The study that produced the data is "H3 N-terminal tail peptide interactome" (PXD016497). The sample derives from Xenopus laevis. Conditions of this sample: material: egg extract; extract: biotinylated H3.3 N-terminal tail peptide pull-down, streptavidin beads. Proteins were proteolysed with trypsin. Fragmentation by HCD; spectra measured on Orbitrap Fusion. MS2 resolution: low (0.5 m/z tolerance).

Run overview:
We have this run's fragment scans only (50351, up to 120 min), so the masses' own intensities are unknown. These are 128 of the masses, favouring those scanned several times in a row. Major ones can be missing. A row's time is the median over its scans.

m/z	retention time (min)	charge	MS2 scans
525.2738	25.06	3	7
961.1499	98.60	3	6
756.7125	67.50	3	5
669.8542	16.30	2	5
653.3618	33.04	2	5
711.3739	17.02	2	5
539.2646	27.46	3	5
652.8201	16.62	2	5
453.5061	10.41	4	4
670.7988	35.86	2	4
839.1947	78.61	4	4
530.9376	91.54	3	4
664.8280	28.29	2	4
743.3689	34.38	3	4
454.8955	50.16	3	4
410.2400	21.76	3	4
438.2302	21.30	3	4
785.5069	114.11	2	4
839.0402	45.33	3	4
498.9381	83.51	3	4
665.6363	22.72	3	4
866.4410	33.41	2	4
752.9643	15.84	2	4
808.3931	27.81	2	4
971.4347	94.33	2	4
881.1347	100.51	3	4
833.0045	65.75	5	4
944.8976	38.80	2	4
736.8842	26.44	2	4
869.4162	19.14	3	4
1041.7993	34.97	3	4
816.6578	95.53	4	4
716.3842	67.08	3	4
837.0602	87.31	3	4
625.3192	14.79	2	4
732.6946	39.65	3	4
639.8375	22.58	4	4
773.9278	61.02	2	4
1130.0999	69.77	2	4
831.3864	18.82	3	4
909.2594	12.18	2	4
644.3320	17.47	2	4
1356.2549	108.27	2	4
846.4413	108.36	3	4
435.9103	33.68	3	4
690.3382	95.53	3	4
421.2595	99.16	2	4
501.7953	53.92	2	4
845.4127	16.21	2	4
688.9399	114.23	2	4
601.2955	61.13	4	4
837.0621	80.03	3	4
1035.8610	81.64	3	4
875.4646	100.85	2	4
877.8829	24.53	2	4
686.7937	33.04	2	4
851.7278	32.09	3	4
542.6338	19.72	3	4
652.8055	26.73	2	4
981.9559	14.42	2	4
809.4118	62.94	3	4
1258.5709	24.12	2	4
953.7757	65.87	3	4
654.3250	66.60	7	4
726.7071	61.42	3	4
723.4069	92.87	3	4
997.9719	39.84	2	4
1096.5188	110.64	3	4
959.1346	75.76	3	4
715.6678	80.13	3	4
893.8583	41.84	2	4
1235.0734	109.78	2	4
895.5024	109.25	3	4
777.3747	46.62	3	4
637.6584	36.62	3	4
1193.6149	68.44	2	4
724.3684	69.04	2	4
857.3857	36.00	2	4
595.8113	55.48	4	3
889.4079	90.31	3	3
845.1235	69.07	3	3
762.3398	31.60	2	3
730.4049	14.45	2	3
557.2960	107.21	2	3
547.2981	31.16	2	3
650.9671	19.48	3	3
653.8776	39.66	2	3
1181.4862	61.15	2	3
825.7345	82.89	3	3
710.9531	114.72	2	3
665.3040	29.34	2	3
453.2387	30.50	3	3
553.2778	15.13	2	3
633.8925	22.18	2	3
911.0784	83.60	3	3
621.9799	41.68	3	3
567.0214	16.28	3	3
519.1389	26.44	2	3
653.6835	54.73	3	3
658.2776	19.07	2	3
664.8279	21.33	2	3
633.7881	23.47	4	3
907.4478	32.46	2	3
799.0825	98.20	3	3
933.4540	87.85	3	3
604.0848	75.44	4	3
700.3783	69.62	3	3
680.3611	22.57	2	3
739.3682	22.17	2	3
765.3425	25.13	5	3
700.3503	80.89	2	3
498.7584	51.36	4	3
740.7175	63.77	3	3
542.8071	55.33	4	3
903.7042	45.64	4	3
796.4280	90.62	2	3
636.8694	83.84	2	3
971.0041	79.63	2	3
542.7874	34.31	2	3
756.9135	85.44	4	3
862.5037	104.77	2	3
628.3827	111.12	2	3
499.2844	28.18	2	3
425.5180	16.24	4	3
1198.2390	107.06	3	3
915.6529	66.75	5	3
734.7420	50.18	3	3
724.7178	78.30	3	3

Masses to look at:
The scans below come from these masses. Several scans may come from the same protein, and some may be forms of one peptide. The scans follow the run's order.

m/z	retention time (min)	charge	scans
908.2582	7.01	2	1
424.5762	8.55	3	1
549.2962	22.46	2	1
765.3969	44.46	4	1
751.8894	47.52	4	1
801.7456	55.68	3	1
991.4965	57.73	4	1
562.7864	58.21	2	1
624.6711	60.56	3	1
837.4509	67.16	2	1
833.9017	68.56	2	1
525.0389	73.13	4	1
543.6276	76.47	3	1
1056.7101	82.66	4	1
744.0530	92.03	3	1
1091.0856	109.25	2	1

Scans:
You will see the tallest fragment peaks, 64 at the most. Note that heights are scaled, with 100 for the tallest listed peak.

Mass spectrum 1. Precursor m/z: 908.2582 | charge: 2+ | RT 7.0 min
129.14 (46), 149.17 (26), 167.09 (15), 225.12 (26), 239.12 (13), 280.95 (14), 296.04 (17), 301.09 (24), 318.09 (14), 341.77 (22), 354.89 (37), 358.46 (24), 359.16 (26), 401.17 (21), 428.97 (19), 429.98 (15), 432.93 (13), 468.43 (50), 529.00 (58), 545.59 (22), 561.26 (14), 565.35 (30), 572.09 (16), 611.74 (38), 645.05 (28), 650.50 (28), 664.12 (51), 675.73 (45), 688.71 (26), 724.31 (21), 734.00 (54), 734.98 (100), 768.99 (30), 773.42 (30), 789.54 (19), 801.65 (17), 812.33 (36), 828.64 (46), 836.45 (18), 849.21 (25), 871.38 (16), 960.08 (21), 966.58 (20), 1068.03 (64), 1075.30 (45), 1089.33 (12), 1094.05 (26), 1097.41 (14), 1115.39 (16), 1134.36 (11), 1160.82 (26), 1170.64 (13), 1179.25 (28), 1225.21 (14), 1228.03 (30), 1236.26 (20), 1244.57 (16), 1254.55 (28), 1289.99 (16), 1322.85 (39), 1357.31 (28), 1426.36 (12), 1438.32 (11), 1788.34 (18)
Proposed sequence: no peptide assigned

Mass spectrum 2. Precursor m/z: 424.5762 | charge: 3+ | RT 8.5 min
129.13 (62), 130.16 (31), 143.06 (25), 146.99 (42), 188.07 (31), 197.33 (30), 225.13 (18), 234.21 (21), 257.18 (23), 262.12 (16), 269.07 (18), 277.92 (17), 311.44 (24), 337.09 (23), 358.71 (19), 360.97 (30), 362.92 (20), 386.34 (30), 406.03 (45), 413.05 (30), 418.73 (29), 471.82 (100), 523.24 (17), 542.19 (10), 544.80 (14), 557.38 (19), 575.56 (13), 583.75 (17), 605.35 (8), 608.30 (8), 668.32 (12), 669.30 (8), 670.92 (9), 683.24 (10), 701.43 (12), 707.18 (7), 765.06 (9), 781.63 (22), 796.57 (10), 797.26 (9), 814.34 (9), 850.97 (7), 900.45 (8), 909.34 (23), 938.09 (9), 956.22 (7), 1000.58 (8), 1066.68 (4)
Proposed sequence: KVTHGCVVSTIK
Certainty: 0.99
Other candidates: none close
Labelled peaks:
y9²⁺	471.82
y1-H2O	129.13
y1	146.99
b8²⁺	413.05
y3	360.97
precursor-H2O³⁺	418.73
b7²⁺	362.92
b5	523.24
b5²⁺	262.12
b6-H2O	608.30
b7-H2O	707.18

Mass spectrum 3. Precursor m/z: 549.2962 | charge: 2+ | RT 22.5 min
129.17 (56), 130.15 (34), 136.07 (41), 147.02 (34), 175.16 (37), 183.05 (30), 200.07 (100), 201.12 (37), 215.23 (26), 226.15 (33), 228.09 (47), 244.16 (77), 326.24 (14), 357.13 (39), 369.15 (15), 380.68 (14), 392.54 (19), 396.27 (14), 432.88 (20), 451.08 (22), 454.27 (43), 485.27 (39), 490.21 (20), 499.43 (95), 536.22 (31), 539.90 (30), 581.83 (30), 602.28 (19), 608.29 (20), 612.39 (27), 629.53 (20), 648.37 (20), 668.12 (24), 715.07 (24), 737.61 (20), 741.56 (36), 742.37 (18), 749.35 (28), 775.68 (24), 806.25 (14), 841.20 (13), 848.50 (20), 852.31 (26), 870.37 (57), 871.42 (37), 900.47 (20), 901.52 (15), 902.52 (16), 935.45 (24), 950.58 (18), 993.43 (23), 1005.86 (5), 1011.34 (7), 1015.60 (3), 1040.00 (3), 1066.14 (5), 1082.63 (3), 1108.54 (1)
Proposed sequence: NLEEGTPLPK
Certainty: 0.99
Other candidates: none close
Labelled peaks:
a2	200.07
y2	244.16
y8	870.37
y1-H2O	129.17
b2	228.09
y4	454.27
y3 or b3	357.13
y8 13C	871.42
y7	741.56
y1	147.02
y2-H2O	226.15
precursor-H2O²⁺	539.90
y6	612.39
y7 13C	742.37

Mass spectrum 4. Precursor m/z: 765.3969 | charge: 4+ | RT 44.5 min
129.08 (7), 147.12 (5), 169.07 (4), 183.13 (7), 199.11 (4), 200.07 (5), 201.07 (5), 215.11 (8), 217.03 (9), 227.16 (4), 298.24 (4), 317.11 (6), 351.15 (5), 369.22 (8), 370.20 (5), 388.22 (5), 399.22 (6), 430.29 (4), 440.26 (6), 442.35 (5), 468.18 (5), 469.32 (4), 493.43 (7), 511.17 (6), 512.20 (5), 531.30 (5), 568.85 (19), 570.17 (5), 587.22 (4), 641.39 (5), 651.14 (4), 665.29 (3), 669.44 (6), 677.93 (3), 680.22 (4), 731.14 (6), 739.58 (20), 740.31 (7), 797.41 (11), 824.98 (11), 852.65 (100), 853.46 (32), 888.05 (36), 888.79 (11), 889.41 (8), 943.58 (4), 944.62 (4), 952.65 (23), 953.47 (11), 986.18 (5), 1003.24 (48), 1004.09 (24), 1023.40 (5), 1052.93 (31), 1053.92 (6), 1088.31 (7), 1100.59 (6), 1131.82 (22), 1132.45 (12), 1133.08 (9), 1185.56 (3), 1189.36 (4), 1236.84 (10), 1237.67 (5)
Proposed sequence: TSQAQAPISAVTEAPEPVHTGGVYRPPAAR
Certainty: 0.90
Other candidates: none close
Labelled peaks:
y16²⁺	852.65
y19²⁺	1003.24
y17²⁺	888.05
y20²⁺	1052.93
y18²⁺	952.65
y22²⁺	1131.82
y14²⁺	739.58
y16³⁺	568.85
b8	797.41
y24³⁺	824.98
y24²⁺	1236.84
b18²⁺	889.41
y21²⁺	1088.31
y5	511.17
b6-NH3	570.17
y12²⁺	641.39
b4	388.22
b6	587.22

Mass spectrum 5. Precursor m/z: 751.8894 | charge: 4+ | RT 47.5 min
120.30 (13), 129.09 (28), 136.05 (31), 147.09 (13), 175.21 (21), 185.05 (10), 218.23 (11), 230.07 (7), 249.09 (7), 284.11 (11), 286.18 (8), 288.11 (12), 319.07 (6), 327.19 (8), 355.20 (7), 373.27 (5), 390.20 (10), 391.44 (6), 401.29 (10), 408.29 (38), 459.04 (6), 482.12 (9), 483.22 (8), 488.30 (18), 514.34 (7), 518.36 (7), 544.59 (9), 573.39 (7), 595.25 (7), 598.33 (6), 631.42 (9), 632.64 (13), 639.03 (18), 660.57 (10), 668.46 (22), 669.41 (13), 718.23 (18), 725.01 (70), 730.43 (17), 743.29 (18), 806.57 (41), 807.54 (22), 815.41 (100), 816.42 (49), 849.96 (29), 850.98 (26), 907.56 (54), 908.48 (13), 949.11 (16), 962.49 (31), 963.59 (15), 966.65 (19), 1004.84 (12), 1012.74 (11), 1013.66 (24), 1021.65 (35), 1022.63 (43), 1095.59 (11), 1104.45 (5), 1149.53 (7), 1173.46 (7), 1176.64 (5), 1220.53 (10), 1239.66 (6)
Proposed sequence: ASVSTRKPQGPPEIYSDTQFPSLQATAK
Certainty: 0.98
Other candidates: none close
Labelled peaks:
y8	815.41
b14²⁺	725.01
b17²⁺	907.56
y8 13C	816.42
b15²⁺	806.57
y8²⁺	408.29
b19²⁺	1021.65
immonium Y	136.05
y9	962.49
b16²⁺	849.96
y1-H2O	129.09
b13²⁺	668.46
y7	718.23
b18³⁺	639.03
b7	730.43
y9 13C	963.59
y1	147.09
y2	218.23
b20²⁺	1095.59
y4	390.20
y6	631.42
b4-H2O	327.19
y5	518.36
a3	230.07
y11-H2O	1173.46
y3	319.07
y4-NH3	373.27

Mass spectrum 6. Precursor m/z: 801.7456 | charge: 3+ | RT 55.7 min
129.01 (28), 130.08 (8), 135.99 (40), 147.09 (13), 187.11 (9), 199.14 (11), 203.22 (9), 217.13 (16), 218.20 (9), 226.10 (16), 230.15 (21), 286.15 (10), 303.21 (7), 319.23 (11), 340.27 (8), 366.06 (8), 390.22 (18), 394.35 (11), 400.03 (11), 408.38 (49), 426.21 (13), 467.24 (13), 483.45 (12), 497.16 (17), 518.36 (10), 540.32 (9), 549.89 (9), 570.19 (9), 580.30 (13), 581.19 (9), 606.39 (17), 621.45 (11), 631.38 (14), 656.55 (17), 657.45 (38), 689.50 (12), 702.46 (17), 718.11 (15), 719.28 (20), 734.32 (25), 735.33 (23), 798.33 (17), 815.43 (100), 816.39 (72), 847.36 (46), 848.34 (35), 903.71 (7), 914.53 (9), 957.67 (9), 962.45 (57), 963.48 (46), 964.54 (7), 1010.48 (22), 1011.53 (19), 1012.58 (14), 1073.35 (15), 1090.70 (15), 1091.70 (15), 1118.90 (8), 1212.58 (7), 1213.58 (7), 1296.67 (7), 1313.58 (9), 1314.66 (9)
Relative to scan 5, this peptide measures about 601.31 Da lighter. The peaks in common include that scan's y1, y3, y4, y5, y6, y8, y8²⁺ and y9.
Proposed sequence: KPQGPPEIYSDTQFPSLQATAK
Certainty: 0.99
Other candidates: none close
Labelled peaks:
y8	815.43
y9	962.45
y8²⁺	408.38
b8	847.36
immonium Y	135.99
b12²⁺	657.45
y1-H2O	129.01
b7	734.32
b9	1010.48
y4	390.22
b2	226.10
y6	631.38
y1	147.09
y3	319.23
y5	518.36
b12	1313.58
b12 13C	1314.66
b11	1212.58
b12-NH3	1296.67
b6²⁺	303.21
b11 13C	1213.58

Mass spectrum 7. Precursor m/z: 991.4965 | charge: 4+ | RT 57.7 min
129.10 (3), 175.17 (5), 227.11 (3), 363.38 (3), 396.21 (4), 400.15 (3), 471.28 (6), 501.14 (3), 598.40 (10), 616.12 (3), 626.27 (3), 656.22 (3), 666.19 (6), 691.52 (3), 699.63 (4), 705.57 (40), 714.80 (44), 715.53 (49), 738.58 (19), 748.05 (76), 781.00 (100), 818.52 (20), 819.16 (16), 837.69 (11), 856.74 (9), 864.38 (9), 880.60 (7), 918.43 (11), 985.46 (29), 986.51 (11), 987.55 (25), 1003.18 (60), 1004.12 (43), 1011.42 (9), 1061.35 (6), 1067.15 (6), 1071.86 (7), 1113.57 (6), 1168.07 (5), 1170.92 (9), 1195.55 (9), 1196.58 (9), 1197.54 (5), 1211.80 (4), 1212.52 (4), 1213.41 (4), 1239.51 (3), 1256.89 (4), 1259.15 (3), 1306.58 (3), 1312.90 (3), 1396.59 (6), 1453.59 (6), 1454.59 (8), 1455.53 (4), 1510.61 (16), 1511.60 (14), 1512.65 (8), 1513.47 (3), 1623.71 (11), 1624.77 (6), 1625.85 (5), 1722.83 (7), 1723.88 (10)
Proposed sequence: TFRTERPVNSAAVSPIYDHVVLGGGQEAMDVTTTSTR
Certainty: 0.98
Other candidates: none close
Labelled peaks:
b21³⁺	781.00
b20³⁺	748.05
b18²⁺	1003.18
b13²⁺	715.53
b19³⁺	714.80
b8	987.55
b22³⁺	818.52
y15	1510.61
y15 13C	1511.60
y16	1623.71
b23³⁺	837.69
b26³⁺	918.43
b24³⁺	856.74
b21²⁺	1170.92
b16²⁺	864.38
y9	1011.42
y17	1722.83
y8	880.60
y13	1396.59
y16 13C	1624.77
y14	1453.59
y1	175.17
b6²⁺	396.21
b25²⁺	1312.90
y3	363.38

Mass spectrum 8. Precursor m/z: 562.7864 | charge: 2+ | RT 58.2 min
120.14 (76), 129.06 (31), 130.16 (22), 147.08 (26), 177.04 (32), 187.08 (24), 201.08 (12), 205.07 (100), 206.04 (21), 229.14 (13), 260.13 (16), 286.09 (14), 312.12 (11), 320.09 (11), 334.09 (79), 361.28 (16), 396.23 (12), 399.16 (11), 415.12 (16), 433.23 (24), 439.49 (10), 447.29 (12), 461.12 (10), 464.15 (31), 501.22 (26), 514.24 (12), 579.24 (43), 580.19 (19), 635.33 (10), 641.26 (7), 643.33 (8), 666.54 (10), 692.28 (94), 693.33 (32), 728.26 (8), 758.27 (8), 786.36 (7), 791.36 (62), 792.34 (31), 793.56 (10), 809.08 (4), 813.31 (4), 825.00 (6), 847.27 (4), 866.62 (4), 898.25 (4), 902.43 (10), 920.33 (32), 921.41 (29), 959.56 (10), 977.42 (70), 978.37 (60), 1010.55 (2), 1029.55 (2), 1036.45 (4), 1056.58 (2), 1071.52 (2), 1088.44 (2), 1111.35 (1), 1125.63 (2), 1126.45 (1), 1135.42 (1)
Proposed sequence: FGEVLDCTIK
Certainty: 0.85
Other candidates: FGEVLDCTLK (prob. 0.15)
Labelled peaks (top candidate):
b2	205.07
y6	692.28
b3	334.09
y9	977.42
y7	791.36
y5	579.24
y8	920.33
y6 13C	693.33
a2	177.04
y7 13C	792.34
y1-H2O	129.06
y4	464.15
y1	147.08
b2-H2O	187.08
b4	433.23
y5 13C	580.19
y3	361.28
y2	260.13
b4-H2O	415.12
y7²⁺	396.23
y8-H2O	902.43
b6-H2O	643.33
b8-H2O	847.27

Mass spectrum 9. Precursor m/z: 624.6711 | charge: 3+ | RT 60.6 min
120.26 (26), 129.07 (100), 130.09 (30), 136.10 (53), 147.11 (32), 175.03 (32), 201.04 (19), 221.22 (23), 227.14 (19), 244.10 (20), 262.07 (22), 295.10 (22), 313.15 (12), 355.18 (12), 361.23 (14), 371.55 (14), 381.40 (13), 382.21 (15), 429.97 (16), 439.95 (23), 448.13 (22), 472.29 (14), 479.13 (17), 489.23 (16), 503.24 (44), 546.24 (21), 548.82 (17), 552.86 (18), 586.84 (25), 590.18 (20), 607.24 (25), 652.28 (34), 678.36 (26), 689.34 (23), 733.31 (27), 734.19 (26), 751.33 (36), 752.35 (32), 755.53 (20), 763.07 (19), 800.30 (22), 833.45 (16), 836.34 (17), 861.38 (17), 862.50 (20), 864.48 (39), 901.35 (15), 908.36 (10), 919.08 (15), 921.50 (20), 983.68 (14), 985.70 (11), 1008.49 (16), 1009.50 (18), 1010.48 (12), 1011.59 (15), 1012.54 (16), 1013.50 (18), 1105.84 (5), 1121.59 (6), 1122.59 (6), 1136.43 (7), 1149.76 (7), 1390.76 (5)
Proposed sequence: SRGFGFVLFKDAVSVDK
Certainty: 0.99
Other candidates: none close
Labelled peaks:
y1-H2O	129.07
b8	864.48
b7	751.33
b6	652.28
y1	147.11
y7	733.31
b4 or y4	448.13
y2	262.07
b2	244.10
b2-NH3	227.14
y8	861.38
y9	1008.49
b9	1011.59
y3	361.23
b10-NH3	1122.59
y10	1121.59

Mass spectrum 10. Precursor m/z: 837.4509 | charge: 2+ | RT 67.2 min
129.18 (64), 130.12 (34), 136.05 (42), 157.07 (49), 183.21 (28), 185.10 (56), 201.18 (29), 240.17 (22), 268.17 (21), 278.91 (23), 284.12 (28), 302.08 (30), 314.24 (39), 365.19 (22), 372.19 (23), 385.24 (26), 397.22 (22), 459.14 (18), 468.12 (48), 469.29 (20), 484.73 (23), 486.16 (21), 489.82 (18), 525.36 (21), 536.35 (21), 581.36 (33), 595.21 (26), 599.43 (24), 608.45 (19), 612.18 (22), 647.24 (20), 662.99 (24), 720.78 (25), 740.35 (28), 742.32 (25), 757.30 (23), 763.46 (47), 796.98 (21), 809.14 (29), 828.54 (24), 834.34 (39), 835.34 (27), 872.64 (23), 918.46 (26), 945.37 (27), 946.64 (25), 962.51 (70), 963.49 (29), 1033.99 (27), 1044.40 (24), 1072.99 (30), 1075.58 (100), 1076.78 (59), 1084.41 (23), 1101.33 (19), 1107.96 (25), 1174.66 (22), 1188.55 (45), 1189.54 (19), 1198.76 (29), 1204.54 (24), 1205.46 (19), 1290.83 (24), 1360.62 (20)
Proposed sequence: AIEATILQADESLTAK
Certainty: 0.99
Other candidates: none close
Labelled peaks:
y10	1075.58
y9	962.51
y1-H2O	129.18
y10 13C	1076.78
b2	185.10
a2	157.07
b5-H2O	468.12
y7	763.46
y11	1188.55
y8	834.34
b3	314.24
b6-H2O	581.36
y9 13C	963.49
y2-NH3	201.18
y9-NH3	945.37
y8 13C	835.34
b4	385.24
b6	599.43
precursor-H2O²⁺	828.54
b5	486.16
b5-H2O 13C	469.29
y13	1360.62
y11 13C	1189.54

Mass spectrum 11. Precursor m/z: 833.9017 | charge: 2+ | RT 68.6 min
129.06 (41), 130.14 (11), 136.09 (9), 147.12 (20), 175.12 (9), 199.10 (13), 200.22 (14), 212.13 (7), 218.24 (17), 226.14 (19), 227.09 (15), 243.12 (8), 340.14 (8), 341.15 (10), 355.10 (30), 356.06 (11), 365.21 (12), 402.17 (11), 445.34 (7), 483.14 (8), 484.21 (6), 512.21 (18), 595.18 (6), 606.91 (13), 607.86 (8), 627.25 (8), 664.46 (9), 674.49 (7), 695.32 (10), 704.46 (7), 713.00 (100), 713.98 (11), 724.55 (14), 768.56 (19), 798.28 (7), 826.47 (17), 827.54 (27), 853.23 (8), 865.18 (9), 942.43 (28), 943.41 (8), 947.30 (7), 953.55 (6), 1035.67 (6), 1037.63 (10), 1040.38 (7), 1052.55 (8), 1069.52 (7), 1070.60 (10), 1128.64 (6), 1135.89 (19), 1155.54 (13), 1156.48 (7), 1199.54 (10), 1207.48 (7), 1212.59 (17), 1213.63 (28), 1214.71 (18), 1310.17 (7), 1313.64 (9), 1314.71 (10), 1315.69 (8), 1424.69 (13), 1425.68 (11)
Proposed sequence: (ac)-AEPQEKSLDDFFAK
Certainty: 0.99
Other candidates: none close
Labelled peaks:
y12²⁺	713.00
y1-H2O	129.06
y8	942.43
y1	147.12
y13-H2O²⁺	768.56
y4	512.21
y2	218.24
y2-H2O	200.22
y12	1424.69
b10	1155.54
y3	365.21
y12 13C	1425.68
y9	1070.60
y10	1199.54
y11²⁺	664.46
b2	243.12
b3	340.14
y9-H2O	1052.55
y5	627.25
y8 13C	943.41
b10 13C	1156.48
b9	1040.38

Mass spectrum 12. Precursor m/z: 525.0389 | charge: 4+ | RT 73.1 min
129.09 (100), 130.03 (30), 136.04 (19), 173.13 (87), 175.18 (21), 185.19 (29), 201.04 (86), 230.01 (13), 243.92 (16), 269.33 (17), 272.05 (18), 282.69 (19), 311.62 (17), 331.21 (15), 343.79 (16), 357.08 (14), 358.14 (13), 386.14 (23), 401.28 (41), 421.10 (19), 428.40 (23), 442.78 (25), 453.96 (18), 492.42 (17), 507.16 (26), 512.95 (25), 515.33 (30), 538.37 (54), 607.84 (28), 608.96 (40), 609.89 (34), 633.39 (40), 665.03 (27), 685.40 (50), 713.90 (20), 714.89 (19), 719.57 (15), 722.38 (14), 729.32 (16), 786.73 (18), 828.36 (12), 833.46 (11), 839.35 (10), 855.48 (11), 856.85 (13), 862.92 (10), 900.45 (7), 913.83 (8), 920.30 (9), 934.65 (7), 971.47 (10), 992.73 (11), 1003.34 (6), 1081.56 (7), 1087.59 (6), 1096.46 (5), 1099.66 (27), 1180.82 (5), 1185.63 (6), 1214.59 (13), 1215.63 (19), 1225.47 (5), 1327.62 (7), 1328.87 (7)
Proposed sequence: AEALGTKVIDEDGLFHLIR
Certainty: 0.99
Other candidates: none close
Labelled peaks:
a2	173.13
b2	201.04
y4	538.37
y5	685.40
y3	401.28
y17³⁺	633.39
a6	515.33
y10²⁺	607.84
y9	1099.66
y7²⁺	428.40
y1	175.18
y12²⁺	713.90
b3	272.05
y10	1214.59
y15²⁺	856.85
y14²⁺	828.36
y7	855.48
y16²⁺	913.83
y9-H2O	1081.56
y11	1327.62

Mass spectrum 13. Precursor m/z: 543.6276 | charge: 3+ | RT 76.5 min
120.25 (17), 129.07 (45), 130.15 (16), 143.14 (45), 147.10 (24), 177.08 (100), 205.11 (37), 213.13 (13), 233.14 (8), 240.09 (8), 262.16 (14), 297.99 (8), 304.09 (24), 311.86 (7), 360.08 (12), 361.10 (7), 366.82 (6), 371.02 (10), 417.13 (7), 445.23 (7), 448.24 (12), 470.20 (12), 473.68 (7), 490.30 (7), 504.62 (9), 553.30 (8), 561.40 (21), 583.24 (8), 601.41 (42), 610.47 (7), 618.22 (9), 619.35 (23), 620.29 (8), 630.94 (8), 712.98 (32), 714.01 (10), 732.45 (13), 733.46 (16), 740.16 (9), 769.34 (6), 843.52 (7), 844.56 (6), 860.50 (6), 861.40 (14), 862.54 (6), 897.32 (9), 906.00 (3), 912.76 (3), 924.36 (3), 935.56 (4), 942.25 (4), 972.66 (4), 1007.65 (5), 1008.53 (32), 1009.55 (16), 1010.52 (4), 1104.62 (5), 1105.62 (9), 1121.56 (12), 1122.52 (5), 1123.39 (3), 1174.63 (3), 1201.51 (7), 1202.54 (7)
Against scan 9, the neutral mass is about 243.13 Da lighter. Shared peaks include that scan's y1, y7, y8, y9 and y10.
Proposed sequence: GFGFVLFKDAVSVDK
Certainty: 0.99
Other candidates: none close
Labelled peaks:
a2	177.08
y1-H2O	129.07
b2	205.11
y13²⁺	712.98
y9	1008.53
y1	147.10
y10²⁺	561.40
immonium F	120.25
y7	733.46
y9 13C	1009.55
y8	861.40
y2 or b3	262.16
y10	1121.56
y4	448.24
y9²⁺	504.62
y6	618.22
b5-H2O	490.30
y8-H2O	843.52
y8 13C	862.54
y10-NH3	1104.62
y10 13C	1122.52

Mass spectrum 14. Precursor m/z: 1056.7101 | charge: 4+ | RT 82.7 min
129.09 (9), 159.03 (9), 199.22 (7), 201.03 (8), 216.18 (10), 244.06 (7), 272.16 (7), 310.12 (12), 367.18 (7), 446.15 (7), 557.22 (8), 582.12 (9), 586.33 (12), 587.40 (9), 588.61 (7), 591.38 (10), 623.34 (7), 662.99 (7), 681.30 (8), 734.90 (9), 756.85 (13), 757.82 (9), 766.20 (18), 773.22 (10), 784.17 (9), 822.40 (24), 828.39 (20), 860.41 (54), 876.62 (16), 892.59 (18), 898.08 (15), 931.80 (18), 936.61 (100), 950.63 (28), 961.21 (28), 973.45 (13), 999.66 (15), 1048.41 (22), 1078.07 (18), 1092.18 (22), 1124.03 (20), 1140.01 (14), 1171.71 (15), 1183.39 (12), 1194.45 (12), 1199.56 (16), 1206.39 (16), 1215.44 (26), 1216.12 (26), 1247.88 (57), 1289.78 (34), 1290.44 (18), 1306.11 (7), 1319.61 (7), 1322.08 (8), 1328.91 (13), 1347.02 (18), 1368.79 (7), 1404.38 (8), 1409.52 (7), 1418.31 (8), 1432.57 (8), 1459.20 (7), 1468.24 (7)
Proposed sequence: no reliable match

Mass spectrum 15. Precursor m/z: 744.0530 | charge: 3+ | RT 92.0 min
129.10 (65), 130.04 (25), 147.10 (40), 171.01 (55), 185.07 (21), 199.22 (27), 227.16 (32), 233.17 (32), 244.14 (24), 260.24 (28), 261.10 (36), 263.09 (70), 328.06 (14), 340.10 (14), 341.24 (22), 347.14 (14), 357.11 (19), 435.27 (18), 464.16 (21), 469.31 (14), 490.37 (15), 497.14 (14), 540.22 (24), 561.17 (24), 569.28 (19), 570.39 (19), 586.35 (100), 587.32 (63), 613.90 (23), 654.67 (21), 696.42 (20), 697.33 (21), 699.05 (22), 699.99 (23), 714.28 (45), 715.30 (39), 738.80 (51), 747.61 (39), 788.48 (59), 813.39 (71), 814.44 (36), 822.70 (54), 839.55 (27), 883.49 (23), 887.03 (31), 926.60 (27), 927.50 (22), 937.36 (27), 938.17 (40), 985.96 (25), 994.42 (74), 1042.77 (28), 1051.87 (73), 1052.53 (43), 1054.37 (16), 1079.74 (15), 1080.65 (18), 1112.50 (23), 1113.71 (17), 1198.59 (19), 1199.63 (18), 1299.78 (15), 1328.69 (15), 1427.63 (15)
Compared with scan 8, this peptide measures about 1105.58 Da heavier. Recurring here: scan 8's y1, y2 and y4.
Proposed sequence: KDLTEYLSRFGEVLDCTIK
Certainty: 0.99
Other candidates: none close
Labelled peaks:
y17²⁺	994.42
y18²⁺	1051.87
y1-H2O	129.10
y14²⁺	822.70
y1	147.10
b2-NH3	227.16
y15²⁺	887.03
b18²⁺ or y18-H2O²⁺	1042.77
y2	260.24
b16-H2O²⁺	926.60
y16²⁺	937.36
b17²⁺	985.96
b2	244.14
y4	464.16
b5-H2O	569.28
b3	357.11
b3-NH3	340.10

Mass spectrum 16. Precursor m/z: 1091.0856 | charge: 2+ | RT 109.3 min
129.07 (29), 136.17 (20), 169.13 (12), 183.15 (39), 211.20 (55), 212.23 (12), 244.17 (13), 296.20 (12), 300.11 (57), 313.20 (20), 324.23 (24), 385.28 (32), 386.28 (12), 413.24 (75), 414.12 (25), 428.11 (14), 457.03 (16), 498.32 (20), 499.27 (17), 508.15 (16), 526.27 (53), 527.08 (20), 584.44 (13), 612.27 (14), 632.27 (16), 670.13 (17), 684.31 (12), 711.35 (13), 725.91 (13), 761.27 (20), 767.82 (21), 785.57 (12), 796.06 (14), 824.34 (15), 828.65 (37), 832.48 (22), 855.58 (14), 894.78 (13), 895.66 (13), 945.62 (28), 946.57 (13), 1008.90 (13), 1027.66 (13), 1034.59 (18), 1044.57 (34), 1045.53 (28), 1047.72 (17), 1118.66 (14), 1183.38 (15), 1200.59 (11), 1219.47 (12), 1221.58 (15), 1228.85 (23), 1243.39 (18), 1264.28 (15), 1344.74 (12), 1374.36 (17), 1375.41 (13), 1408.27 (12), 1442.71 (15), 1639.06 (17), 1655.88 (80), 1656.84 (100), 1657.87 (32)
Proposed sequence: SDPILPNTDAIVLAESAVLDK
Certainty: 0.99
Other candidates: none close
Labelled peaks:
y16 13C	1656.84
y16	1655.88
b4	413.24
b3	300.11
b5	526.27
y16²⁺	828.65
y10	1044.57
a4	385.28
y1-H2O	129.07
y10 13C	1045.53
y9	945.62
b4 13C	414.12
y12	1228.85
y8	832.48
y7	761.27
b5 13C	527.08
a5	498.32
y20²⁺	1047.72
y6	632.27
y9 13C	946.57
y2-H2O	244.17

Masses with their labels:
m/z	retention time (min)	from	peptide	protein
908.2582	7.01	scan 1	unknown	-
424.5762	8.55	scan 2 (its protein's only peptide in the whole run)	KVTHGCVVSTIK	slmap.L (rests on one peptide)
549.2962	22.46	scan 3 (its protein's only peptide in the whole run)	NLEEGTPLPK	protein-histidine N-methyltransferase (A0A974C325) (rests on one peptide)
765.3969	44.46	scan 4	TSQAQAPISAVTEAPEPVHTGGVYRPPAAR	cdv3-a
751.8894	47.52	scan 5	ASVSTRKPQGPPEIYSDTQFPSLQATAK	cdv3-a
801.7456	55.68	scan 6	KPQGPPEIYSDTQFPSLQATAK	cdv3-a
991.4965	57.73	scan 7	TFRTERPVNSAAVSPIYDHVVLGGGQEAMDVTTTSTR	eif3i
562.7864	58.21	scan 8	FGEVLDCTIK	hnrnpdl-a (or a close relative)
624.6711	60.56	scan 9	SRGFGFVLFKDAVSVDK	hnrnpdl-a (or a close relative)
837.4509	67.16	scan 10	AIEATILQADESLTAK	GB1/RHD3-type G domain-containing protein (Q6DCG7)
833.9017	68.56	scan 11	(ac)-AEPQEKSLDDFFAK	cdv3-a
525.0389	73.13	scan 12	AEALGTKVIDEDGLFHLIR	rfc1.L
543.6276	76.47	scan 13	GFGFVLFKDAVSVDK	hnrnpdl-a (or a close relative)
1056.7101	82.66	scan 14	unknown	-
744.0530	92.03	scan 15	KDLTEYLSRFGEVLDCTIK	hnrnpdl-a (or a close relative)
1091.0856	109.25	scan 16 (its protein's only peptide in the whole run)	SDPILPNTDAIVLAESAVLDK	znrd2.S (rests on one peptide)

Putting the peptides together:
- Scans 4, 5, 6 and 11: 4 peptides of Protein CDV3 homolog A (cdv3-a, Q7ZYA6). These scans cover residues 2-15 and 136-193 of its 240 residues.
- Scans 8, 9, 13 and 15: 4 peptides of Heterogeneous nuclear ribonucleoprotein D-like-A (hnrnpdl-a, Q7ZX83). These scans cover residues 40-58 and 66-82 of its 293 residues. Each could also come from a close relative.